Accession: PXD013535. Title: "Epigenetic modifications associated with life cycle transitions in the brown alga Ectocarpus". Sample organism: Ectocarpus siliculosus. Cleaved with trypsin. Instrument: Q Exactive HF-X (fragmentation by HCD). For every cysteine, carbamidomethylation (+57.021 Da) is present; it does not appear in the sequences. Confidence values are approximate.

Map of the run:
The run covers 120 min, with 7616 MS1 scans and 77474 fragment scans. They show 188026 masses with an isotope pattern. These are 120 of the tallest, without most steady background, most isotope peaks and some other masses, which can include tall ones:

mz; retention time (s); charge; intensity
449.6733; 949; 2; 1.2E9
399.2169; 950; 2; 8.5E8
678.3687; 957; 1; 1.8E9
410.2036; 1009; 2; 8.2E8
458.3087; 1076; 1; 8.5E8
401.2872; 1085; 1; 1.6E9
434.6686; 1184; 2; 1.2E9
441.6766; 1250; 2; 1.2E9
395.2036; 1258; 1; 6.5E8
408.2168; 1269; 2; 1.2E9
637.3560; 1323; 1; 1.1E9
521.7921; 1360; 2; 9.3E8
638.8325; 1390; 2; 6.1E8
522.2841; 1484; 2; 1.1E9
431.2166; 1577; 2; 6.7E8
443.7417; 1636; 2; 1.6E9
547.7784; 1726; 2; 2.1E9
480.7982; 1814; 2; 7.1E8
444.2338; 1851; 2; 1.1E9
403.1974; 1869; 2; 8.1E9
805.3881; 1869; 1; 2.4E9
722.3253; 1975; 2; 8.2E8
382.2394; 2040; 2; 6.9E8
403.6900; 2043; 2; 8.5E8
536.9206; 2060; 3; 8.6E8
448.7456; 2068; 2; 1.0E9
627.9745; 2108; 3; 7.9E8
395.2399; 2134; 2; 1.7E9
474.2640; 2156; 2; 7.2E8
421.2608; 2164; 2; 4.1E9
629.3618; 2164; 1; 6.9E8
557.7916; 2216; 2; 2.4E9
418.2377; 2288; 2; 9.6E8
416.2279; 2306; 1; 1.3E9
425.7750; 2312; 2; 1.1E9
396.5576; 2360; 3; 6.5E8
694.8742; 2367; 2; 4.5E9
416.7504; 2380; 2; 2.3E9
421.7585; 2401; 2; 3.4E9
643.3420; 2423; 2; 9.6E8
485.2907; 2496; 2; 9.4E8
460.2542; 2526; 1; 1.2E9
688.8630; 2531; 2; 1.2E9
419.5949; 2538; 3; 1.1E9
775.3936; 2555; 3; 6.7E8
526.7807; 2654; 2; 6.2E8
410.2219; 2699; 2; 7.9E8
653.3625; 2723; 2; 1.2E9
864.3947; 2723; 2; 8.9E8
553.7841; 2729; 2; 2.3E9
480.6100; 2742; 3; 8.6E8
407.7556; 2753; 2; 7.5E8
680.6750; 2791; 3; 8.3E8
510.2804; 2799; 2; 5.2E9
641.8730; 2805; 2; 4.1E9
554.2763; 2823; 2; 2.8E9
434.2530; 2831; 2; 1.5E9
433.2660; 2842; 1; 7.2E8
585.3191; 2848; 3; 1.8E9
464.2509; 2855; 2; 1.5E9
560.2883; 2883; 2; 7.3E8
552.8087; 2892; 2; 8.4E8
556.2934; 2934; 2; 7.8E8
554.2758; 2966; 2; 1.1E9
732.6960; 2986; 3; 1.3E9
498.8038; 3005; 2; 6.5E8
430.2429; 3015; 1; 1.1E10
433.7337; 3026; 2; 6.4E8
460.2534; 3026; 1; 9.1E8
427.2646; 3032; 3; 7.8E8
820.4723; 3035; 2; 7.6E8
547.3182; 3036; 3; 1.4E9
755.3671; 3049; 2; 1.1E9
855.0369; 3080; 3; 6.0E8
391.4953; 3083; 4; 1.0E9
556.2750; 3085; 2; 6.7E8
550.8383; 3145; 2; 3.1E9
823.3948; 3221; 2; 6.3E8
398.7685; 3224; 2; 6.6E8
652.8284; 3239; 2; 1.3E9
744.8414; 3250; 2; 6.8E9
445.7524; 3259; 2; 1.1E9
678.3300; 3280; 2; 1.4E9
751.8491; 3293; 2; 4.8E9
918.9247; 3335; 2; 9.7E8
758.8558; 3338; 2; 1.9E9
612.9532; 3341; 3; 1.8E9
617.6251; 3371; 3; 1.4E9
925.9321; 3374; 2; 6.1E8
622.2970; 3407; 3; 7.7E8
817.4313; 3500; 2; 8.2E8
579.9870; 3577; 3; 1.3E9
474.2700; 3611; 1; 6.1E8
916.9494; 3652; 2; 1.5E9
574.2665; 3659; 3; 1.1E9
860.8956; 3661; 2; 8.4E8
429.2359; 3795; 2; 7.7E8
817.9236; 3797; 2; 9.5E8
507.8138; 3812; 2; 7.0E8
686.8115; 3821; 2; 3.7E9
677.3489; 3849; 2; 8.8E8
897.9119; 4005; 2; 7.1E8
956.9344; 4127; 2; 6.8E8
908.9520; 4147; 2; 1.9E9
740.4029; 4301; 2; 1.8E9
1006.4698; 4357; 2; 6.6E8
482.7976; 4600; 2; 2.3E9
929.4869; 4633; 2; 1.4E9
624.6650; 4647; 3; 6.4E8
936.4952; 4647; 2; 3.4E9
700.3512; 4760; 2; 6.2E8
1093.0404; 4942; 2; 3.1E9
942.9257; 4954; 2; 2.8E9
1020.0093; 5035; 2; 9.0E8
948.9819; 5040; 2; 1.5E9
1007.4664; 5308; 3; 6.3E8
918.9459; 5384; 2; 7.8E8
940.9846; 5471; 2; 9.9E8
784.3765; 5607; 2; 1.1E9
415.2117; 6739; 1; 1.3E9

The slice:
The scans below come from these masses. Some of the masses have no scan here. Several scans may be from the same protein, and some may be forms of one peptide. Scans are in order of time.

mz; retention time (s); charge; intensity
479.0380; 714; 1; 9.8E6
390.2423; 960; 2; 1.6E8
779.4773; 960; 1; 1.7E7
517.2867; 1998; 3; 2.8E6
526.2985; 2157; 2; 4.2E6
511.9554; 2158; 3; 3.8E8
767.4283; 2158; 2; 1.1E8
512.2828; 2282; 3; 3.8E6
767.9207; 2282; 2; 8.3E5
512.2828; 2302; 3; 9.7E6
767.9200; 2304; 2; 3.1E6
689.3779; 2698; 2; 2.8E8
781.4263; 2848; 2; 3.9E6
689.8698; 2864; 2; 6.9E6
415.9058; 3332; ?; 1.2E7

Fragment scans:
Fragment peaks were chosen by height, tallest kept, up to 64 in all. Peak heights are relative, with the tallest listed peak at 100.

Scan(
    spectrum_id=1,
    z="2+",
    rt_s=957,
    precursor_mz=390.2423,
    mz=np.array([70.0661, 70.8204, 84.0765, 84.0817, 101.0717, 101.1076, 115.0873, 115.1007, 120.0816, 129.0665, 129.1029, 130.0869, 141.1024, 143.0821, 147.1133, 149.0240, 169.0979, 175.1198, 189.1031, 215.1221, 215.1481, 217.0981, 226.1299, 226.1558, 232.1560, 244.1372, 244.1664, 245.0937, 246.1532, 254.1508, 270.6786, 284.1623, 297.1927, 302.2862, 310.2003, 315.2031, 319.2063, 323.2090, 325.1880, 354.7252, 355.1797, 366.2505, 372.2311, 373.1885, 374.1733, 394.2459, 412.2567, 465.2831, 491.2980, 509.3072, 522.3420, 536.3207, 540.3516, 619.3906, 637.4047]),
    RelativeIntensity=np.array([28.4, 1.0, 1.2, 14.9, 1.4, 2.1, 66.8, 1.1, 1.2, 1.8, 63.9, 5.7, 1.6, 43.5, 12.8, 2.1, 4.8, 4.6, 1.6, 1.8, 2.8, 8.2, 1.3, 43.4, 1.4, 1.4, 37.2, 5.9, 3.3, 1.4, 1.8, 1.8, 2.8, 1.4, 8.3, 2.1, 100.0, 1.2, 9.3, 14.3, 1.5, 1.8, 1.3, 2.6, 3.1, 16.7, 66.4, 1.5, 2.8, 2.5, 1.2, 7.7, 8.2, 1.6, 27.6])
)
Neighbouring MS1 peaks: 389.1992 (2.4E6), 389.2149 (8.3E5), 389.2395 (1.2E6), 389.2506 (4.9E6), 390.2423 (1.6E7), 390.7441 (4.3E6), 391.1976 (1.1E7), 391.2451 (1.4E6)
Candidate: AAPKPAPK 99%
From: Uncharacterized protein (Esi_0012_0107, D8LDI8)
Annotated peaks:
y1	147.1133
y2	244.1664
y3	315.2031
y4	412.2567
y5	540.3516
y5 2+	270.6786
y6	637.4047
y6 2+	319.2063
y7 2+	354.7252
b2	143.0821
b5	465.2831
b6	536.3207
y1-H2O	129.1029
y1-NH3	130.0869
y2-H2O	226.1558
y3-H2O	297.1927
y4-H2O	394.2459
a2	115.0873
internal AP-CO	141.1024
internal AP	169.0979
internal PKP	323.2090
internal PKPAP	491.2980
P immonium	70.0661
K-NH3 immonium	84.0817
K immonium	101.1076

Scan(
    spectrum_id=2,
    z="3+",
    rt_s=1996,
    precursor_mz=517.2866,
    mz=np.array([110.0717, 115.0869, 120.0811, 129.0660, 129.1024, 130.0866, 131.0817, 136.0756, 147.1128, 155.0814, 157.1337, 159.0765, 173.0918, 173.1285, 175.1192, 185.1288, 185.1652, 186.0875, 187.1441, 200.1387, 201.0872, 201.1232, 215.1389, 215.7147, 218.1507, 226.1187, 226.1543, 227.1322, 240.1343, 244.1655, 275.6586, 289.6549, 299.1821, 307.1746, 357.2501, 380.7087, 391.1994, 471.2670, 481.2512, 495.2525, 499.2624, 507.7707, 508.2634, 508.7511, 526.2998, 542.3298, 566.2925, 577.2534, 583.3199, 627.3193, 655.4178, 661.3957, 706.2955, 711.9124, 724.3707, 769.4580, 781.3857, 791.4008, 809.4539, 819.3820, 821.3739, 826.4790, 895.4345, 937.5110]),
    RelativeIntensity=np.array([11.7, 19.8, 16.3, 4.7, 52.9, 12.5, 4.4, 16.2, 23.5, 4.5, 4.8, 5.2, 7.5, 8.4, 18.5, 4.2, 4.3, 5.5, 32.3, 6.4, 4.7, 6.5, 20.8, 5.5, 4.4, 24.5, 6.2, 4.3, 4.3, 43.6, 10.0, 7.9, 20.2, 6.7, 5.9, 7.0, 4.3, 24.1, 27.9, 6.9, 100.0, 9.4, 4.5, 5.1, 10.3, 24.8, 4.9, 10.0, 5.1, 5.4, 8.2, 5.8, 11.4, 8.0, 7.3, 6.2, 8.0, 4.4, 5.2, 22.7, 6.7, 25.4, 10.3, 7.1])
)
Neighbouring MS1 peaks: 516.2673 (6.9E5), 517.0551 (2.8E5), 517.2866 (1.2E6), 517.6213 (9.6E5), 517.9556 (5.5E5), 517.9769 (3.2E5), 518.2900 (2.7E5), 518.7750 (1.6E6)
Candidate: RAAP(ox)SPQGNIANLPK 75%
From: Uncharacterized protein (Esi_0012_0107, D8LDI8), if the peptide is right
Annotated peaks:
y1	147.1128
y2	244.1655
y3	357.2501
y5	542.3298
y6	655.4178
y7	769.4580
y8	826.4790
y10 2+	526.2998
b3	299.1821
b5	499.2624
b7	724.3707
b8	781.3857
b8 2+	391.1994
b9	895.4345
y1-H2O	129.1024
y1-NH3	130.0866
y2-H2O	226.1543
y8-NH3	809.4539
y9-NH3	937.5110
b5-H2O	481.2512
b6-H2O 2+	289.6549
a5	471.2670
internal IA-CO	157.1337
internal P(ox)S-CO	173.0918
internal IA	185.1288
internal QG	186.0875
internal P(ox)S	201.0872
internal PQ	226.1187

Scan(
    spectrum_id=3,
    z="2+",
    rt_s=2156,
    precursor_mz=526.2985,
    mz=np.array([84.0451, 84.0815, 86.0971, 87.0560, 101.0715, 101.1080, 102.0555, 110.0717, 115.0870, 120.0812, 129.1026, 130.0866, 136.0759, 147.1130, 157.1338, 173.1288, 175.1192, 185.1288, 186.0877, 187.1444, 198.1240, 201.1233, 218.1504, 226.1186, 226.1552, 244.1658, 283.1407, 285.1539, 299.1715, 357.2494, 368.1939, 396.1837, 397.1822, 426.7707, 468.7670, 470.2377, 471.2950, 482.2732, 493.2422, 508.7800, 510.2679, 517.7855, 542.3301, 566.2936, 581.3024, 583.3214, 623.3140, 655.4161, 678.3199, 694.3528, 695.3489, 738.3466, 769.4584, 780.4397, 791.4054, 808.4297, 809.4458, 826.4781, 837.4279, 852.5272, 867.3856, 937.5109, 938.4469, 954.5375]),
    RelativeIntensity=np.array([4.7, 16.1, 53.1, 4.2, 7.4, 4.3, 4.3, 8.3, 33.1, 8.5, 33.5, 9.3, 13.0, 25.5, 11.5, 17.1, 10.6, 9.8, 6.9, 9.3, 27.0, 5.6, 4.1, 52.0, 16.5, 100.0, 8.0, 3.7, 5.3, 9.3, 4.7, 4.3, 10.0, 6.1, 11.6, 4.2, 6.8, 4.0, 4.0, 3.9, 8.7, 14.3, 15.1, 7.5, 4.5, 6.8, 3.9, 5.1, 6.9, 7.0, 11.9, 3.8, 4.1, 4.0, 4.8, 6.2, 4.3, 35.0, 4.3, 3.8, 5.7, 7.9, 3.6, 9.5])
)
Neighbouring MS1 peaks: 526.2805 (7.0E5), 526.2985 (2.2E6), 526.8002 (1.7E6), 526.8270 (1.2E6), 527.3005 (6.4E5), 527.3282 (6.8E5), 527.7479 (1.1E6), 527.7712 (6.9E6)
Candidate: PQGNIANLPK 99%
From: Uncharacterized protein (Esi_0012_0107, D8LDI8)
Annotated peaks:
y1	147.1130
y2	244.1658
y3	357.2494
y4	471.2950
y5	542.3301
y6	655.4161
y7	769.4584
y8	826.4781
y9	954.5375
b2	226.1186
b3	283.1407
b4	397.1822
b5	510.2679
b6	581.3024
b7	695.3489
b8	808.4297
y1-H2O	129.1026
y1-NH3	130.0866
y2-H2O	226.1552
y8-NH3	809.4458
y9-NH3	937.5109
b5-NH3	493.2422
b7-NH3	678.3199
b8-NH3	791.4054
a2	198.1240
a5	482.2732
a8	780.4397
parent-NH3 2+	517.7855
internal IA-CO	157.1338
internal IA	185.1288
internal QG	186.0877
internal GNI	285.1539
internal NIA	299.1715
Q-NH3 immonium	84.0451
K-NH3 immonium	84.0815
L/I immonium	86.0971
N immonium	87.0560
Q immonium	101.0715
K immonium	101.1080

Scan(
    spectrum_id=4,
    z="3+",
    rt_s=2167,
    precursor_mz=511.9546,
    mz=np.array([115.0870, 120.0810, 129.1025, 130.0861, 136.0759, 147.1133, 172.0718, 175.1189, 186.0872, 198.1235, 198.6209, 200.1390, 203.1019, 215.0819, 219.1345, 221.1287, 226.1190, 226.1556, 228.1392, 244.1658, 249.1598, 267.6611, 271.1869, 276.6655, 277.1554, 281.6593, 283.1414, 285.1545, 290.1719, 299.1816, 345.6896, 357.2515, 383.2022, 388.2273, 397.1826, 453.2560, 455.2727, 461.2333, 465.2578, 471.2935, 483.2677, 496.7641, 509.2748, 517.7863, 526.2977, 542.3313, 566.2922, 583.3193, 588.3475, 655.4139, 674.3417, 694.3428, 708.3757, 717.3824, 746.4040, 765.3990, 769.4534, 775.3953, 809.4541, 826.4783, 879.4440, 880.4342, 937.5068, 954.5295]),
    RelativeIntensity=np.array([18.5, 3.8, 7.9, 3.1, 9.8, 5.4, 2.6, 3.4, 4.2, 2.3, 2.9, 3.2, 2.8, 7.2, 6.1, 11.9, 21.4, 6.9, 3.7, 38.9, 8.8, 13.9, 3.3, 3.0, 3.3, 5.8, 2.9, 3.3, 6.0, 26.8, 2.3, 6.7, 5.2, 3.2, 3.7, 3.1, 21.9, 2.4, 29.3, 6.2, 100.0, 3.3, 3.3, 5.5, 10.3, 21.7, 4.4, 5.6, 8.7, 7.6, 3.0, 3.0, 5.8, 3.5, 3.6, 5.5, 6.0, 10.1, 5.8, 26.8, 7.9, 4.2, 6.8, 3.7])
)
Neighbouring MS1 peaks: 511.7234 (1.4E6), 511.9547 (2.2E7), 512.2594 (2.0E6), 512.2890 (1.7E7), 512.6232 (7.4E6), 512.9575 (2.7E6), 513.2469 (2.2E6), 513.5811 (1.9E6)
Against scan 3, the neutral mass is about 482.26 Da heavier. The two peak together, so the shorter may have broken off the longer in the ion source. Shared peaks include that scan's y2, y3, y4, y5, y6, y7, y8 and y9. Shifted by that mass: scan 3's b2 to 708.3757 (b7 here), b3 to 765.3990 (b8 here), b4 to 879.4440 (b9 here).
Candidate: RAAPSPQGNIANLPK 99%
From: Uncharacterized protein (Esi_0012_0107, D8LDI8)
Annotated peaks:
y1	147.1133
y2	244.1658
y3	357.2515
y4	471.2935
y5	542.3313
y6	655.4139
y7	769.4534
y8	826.4783
y9	954.5295
y10 2+	526.2977
b3	299.1816
b4 2+	198.6209
b5	483.2677
b7	708.3757
b8	765.3990
b8 2+	383.2022
b9	879.4440
b10 2+	496.7641
y1-H2O	129.1025
y1-NH3	130.0861
y2-H2O	226.1556
y8-NH3	809.4541
y9-NH3	937.5068
y10-NH3 2+	517.7863
b5-H2O	465.2578
b6-H2O 2+	281.6593
b7-H2O 2+	345.6896
a3	271.1869
a5	455.2727
internal GN	172.0718
internal QG	186.0872
internal PQ-CO	198.1235
internal PQ	226.1190
internal PQG	283.1414
internal GNI	285.1545
internal PQGN	397.1826

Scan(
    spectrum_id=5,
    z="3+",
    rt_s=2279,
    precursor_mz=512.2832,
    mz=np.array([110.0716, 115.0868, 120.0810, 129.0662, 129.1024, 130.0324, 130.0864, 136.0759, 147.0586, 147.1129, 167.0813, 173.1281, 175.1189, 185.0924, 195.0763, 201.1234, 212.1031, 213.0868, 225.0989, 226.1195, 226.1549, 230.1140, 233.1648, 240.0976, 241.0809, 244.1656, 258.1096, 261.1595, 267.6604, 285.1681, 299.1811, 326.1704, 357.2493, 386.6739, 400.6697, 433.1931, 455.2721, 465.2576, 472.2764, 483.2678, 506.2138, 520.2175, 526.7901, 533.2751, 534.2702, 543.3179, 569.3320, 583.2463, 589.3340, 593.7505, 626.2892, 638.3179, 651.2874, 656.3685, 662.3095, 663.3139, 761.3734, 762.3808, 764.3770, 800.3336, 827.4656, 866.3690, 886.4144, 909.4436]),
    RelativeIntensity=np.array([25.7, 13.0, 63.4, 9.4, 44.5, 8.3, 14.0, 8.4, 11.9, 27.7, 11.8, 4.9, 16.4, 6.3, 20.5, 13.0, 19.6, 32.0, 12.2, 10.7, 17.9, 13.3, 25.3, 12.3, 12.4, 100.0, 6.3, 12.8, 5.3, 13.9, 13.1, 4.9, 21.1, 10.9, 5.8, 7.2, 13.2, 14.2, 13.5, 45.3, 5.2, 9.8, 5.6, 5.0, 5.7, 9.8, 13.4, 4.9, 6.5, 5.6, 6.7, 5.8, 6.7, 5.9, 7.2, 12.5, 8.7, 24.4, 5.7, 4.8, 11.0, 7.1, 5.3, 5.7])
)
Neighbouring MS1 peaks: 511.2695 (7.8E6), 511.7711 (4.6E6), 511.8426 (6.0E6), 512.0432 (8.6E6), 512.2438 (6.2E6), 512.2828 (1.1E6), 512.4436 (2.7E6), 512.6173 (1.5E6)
Compared with scan 4, this peptide measures about 0.99 Da heavier. Recurring here: scan 4's b3, b5, y1, y2 and y3. Shifted by that mass, divided by the ion's charge: that scan's y4 to 472.2764, y5 to 543.3179, y8 to 827.4656, y10 2+ to 526.7901.
Candidate: RAAPSPQGNIAN(deam)LPK 98%
From: Uncharacterized protein (Esi_0012_0107, D8LDI8)
Annotated peaks:
y1	147.1129
y2	244.1656
y3	357.2493
y4	472.2764
y5	543.3179
y8	827.4656
y10 2+	526.7901
b3	299.1811
b5	483.2678
y1-H2O	129.1024
y1-NH3	130.0864
y2-H2O	226.1549
b5-H2O	465.2576
a5	455.2721
internal N(deam)LP	326.1704

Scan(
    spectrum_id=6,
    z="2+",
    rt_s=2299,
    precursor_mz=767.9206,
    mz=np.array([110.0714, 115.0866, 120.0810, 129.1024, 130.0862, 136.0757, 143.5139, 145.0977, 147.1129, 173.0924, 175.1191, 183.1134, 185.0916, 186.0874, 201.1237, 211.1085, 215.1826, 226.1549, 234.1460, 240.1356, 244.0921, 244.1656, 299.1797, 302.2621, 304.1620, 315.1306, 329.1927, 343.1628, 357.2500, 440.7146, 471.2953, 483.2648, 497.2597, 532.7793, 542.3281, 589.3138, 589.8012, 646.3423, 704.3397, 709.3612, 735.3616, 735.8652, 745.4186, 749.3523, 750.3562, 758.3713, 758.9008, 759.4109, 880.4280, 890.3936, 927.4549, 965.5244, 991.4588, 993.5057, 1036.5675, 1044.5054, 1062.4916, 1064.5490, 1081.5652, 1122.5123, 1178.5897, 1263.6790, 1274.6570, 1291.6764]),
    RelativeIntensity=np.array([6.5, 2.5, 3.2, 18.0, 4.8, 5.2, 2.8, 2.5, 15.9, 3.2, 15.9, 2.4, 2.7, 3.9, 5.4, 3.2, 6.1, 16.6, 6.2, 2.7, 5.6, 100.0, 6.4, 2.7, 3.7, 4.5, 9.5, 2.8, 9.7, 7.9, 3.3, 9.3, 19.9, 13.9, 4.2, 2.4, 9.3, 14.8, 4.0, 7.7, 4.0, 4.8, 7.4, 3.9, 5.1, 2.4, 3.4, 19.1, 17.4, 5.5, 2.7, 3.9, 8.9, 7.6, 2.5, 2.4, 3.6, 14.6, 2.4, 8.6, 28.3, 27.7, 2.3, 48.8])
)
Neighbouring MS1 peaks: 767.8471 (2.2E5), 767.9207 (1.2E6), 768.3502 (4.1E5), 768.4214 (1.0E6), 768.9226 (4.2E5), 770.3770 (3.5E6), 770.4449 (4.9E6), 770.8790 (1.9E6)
Same neutral mass as scan 5, in a different charge state and at about the same time. A modification may sit on another residue here, which would move the fragments between the two sites. The peaks in common include that scan's b3, b5, y1, y2 and y3.
Candidate: RAAPSPQ(deam)GNIANLPK 95%
From: Uncharacterized protein (Esi_0012_0107, D8LDI8)
Annotated peaks:
y1	147.1129
y2	244.1656
y3	357.2500
y4	471.2953
y5	542.3281
b3	299.1797
b5	483.2648
b7	709.3612
b9	880.4280
b9 2+	440.7146
b10	993.5057
b10 2+	497.2597
b11	1064.5490
b11 2+	532.7793
b12	1178.5897
b12 2+	589.8012
b13	1291.6764
b13 2+	646.3423
y1-H2O	129.1024
y1-NH3	130.0862
y2-H2O	226.1549
b8-NH3	749.3523
b13-NH3	1274.6570
a13	1263.6790
parent-NH3 2+	759.4109
internal PS	185.0916
internal AN	186.0874
internal AAP	240.1356

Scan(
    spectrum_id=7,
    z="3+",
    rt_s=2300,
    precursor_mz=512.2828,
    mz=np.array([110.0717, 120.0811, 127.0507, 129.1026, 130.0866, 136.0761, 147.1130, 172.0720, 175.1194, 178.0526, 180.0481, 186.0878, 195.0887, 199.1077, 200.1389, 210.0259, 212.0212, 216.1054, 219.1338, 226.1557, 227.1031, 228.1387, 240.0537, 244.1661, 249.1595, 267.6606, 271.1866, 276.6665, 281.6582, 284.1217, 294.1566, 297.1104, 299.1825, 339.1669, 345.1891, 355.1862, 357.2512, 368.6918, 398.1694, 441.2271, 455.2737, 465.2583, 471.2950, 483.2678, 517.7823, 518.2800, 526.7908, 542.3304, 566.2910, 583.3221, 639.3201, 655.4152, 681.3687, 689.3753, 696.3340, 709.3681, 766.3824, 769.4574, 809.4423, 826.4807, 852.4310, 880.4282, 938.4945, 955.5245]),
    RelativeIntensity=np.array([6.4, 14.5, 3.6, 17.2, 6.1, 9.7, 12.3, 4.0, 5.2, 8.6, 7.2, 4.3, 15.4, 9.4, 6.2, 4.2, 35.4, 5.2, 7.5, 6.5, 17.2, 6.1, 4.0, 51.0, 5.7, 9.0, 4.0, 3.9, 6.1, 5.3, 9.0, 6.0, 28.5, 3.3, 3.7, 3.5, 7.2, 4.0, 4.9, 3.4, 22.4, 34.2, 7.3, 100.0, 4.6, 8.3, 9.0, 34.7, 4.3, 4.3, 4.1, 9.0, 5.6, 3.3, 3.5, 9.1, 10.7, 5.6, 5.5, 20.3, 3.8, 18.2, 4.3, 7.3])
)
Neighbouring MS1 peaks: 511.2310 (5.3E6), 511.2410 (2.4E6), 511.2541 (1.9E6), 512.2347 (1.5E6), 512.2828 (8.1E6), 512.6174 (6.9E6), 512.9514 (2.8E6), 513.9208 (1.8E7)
The same neutral mass as scan 6, in a different charge state and at about the same time. The peaks in common include that scan's b5, b7, b9, y1, y2, y3, y4 and y5.
Candidate: RAAPSPQ(deam)GNIANLPK 99%
From: Uncharacterized protein (Esi_0012_0107, D8LDI8)
Annotated peaks:
y1	147.1130
y2	244.1661
y3	357.2512
y4	471.2950
y5	542.3304
y6	655.4152
y7	769.4574
y8	826.4807
y9	955.5245
y10 2+	526.7908
b3	299.1825
b5	483.2678
b7	709.3681
b7 2+	355.1862
b8	766.3824
b9	880.4282
y1-H2O	129.1026
y1-NH3	130.0866
y2-H2O	226.1557
y9-NH3	938.4945
y10-NH3 2+	518.2800
b5-H2O	465.2583
b6-H2O 2+	281.6582
a3	271.1866
a5	455.2737
a7	681.3687
a9	852.4310
internal GN	172.0720
internal AN	186.0878
internal PQ(deam)-CO	199.1077
internal PQ(deam)	227.1031
internal PQ(deam)GN	398.1694

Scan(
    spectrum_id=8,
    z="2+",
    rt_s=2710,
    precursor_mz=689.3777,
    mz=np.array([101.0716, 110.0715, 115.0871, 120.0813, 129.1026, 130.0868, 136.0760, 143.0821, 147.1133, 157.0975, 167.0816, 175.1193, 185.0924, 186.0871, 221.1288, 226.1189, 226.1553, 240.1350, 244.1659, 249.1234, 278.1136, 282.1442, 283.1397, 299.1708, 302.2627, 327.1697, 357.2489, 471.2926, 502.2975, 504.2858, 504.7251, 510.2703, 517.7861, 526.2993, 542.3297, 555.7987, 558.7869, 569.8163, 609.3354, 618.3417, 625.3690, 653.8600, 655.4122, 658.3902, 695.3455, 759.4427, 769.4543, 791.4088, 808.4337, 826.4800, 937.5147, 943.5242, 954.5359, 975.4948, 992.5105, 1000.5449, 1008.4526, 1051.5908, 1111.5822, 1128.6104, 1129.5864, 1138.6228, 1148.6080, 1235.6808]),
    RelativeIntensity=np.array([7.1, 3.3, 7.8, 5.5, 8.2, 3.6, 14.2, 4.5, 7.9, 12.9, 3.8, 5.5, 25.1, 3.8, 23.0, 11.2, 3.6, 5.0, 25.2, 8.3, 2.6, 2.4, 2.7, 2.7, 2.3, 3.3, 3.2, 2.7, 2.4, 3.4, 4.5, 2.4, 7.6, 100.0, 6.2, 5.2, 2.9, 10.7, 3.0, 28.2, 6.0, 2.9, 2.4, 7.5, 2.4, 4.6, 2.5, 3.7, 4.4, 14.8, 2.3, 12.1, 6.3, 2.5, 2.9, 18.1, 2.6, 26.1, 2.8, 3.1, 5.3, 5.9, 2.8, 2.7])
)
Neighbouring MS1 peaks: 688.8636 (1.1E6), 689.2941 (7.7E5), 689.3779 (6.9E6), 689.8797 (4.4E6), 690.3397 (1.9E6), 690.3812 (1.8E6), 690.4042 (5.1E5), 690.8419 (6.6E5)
Relative to scan 4, this peptide measures about 156.10 Da lighter. Shared peaks include scan 4's y3, y4, y5, y6, y7, y8, y9 and y10 2+. Shifted by that mass: that scan's b3 to 143.0821 (b2 here), b5 to 327.1697 (b4 here).
Candidate: AAPSPQGNIANLPK 99%
From: Uncharacterized protein (Esi_0012_0107, D8LDI8)
Annotated peaks:
y1	147.1133
y2	244.1659
y3	357.2489
y4	471.2926
y5	542.3297
y6	655.4122
y7	769.4543
y8	826.4800
y9	954.5359
y10	1051.5908
y10 2+	526.2993
y11	1138.6228
y11 2+	569.8163
y12	1235.6808
y12 2+	618.3417
y13 2+	653.8600
b2	143.0821
b3	240.1350
b4	327.1697
y1-H2O	129.1026
y1-NH3	130.0868
y2-H2O	226.1553
y9-NH3	937.5147
y10-NH3 2+	517.7861
y12-H2O 2+	609.3354
a2	115.0871
a4	299.1708
internal PS-CO	157.0975
internal PS-H2O	167.0816
internal PS	185.0924
internal QG	186.0871
internal PQ	226.1189
internal PSP	282.1442
internal PQG	283.1397
internal PQGNI	510.2703
Q immonium	101.0716

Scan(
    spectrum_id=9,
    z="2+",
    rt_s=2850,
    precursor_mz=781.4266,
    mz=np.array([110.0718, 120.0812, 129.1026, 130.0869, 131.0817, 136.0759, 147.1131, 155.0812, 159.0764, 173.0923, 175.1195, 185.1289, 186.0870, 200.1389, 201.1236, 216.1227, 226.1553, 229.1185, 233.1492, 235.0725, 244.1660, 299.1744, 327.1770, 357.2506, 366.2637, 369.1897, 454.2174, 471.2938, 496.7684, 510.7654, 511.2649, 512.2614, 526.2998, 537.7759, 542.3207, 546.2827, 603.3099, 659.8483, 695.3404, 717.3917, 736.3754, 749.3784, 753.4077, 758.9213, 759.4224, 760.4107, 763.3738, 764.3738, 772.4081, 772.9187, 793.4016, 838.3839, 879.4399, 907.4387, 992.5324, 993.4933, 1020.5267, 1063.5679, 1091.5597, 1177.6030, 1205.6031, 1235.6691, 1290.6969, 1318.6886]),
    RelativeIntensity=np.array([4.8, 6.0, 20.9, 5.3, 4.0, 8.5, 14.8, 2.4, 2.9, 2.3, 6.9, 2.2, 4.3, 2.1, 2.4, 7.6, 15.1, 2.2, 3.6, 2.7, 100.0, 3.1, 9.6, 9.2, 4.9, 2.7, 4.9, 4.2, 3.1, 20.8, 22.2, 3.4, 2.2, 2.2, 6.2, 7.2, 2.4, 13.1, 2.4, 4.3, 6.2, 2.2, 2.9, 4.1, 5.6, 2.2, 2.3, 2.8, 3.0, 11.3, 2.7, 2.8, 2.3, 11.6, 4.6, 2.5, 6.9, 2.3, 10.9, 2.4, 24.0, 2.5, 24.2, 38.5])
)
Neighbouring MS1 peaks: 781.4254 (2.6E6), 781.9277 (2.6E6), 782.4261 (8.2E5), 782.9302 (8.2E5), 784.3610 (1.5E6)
Against scan 4, the neutral mass is about 28.00 Da heavier. The peaks in common include that scan's y1, y2, y3, y4 and y10 2+. Moved by the same mass: that scan's b3 to 327.1770, b5 to 511.2649, b7 to 736.3754, b8 to 793.4016, b9 to 907.4387.
Candidate: (fo)-RAAPSPQGNIANLPK 60%
From: Uncharacterized protein (Esi_0012_0107, D8LDI8), if the peptide is right
Annotated peaks:
y1	147.1131
y2	244.1660
y3	357.2506
y4	471.2938
y10 2+	526.2998
y12	1235.6691
b3	327.1770
b5	511.2649
b7	736.3754
b8	793.4016
b9	907.4387
b10	1020.5267
b10 2+	510.7654
b11	1091.5597
b11 2+	546.2827
b12	1205.6031
b12 2+	603.3099
b13	1318.6886
b13 2+	659.8483
y1-H2O	129.1026
y1-NH3	130.0869
y2-H2O	226.1553
b11-NH3 2+	537.7759
a9	879.4399
a10	992.5324
a11	1063.5679
a12	1177.6030
a13	1290.6969
parent-NH3 2+	772.9187
internal IA	185.1289
internal QG	186.0870
internal NIA	299.1744

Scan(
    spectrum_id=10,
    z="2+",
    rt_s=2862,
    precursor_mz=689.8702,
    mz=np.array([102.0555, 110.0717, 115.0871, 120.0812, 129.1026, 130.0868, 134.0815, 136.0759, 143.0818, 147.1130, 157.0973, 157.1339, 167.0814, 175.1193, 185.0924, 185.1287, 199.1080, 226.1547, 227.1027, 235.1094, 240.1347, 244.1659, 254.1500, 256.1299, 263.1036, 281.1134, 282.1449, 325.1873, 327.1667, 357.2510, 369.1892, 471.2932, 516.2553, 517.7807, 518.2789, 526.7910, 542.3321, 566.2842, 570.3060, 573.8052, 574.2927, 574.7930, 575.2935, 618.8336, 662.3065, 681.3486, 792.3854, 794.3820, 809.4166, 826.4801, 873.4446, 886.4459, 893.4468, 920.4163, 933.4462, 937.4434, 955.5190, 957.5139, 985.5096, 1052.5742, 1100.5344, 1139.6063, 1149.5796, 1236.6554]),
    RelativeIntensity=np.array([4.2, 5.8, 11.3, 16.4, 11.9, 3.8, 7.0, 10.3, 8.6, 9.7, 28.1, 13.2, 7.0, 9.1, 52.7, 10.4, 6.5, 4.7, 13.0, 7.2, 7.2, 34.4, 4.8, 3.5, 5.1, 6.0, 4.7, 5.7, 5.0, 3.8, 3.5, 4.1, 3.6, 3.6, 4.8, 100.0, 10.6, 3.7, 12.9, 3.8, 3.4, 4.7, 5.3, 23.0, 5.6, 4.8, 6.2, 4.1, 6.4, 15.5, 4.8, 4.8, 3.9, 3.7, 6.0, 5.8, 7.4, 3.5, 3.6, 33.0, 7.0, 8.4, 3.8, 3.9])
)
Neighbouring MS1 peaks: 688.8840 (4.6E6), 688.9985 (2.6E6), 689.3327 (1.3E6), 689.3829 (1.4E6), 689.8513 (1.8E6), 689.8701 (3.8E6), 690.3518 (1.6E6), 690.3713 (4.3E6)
Compared with scan 8, this peptide measures about 0.98 Da heavier. The peaks in common include that scan's b3, b4, y1, y2, y3, y4, y5 and y8. Shifted by that mass, divided by the ion's charge: that scan's y9 to 955.5190, y10 to 1052.5742, y10 2+ to 526.7910, y11 to 1139.6063, y11 2+ to 570.3060.
Candidate: AAPSPQ(deam)GNIANLPK 98%
From: Uncharacterized protein (Esi_0012_0107, D8LDI8)
Annotated peaks:
y1	147.1130
y2	244.1659
y3	357.2510
y4	471.2932
y5	542.3321
y8	826.4801
y9	955.5190
y10	1052.5742
y10 2+	526.7910
y11	1139.6063
y11 2+	570.3060
y12	1236.6554
y12 2+	618.8336
b2	143.0818
b3	240.1347
b4	327.1667
y1-H2O	129.1026
y1-NH3	130.0868
y2-H2O	226.1547
y10-NH3 2+	518.2789
a2	115.0871
internal PS-CO	157.0973
internal IA-CO	157.1339
internal PS-H2O	167.0814
internal PS	185.0924
internal IA	185.1287
internal PQ(deam)-CO	199.1080
internal PQ(deam)	227.1027
internal APS	256.1299
internal PSP	282.1449
internal NLP	325.1873

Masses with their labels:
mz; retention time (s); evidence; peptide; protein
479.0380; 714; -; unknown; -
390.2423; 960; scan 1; AAPKPAPK; Uncharacterized protein (D8LDI8)
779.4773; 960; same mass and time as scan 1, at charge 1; AAPKPAPK; Uncharacterized protein (D8LDI8)
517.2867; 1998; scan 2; RAAP(ox)SPQGNIANLPK (uncertain); Uncharacterized protein (D8LDI8), if the peptide is right
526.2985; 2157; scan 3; PQGNIANLPK; Uncharacterized protein (D8LDI8)
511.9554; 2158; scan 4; RAAPSPQGNIANLPK; Uncharacterized protein (D8LDI8)
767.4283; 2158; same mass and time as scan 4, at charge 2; RAAPSPQGNIANLPK; Uncharacterized protein (D8LDI8)
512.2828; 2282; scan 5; RAAPSPQGNIAN(deam)LPK; Uncharacterized protein (D8LDI8)
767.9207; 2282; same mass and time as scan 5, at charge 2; RAAPSPQGNIAN(deam)LPK; Uncharacterized protein (D8LDI8)
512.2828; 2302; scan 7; RAAPSPQ(deam)GNIANLPK; Uncharacterized protein (D8LDI8)
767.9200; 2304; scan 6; RAAPSPQ(deam)GNIANLPK; Uncharacterized protein (D8LDI8)
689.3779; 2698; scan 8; AAPSPQGNIANLPK; Uncharacterized protein (D8LDI8)
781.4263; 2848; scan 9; (fo)-RAAPSPQGNIANLPK (uncertain); Uncharacterized protein (D8LDI8), if the peptide is right
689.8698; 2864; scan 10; AAPSPQ(deam)GNIANLPK; Uncharacterized protein (D8LDI8)
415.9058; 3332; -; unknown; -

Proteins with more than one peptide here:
- Scans 1, 3, 4, 5, 6, 7, 8 and 10: 4 peptides of Uncharacterized protein (Esi_0012_0107, D8LDI8). These scans cover residues 266-273 and 280-294 of its 296 residues. Scans 2 and 9 may belong here too.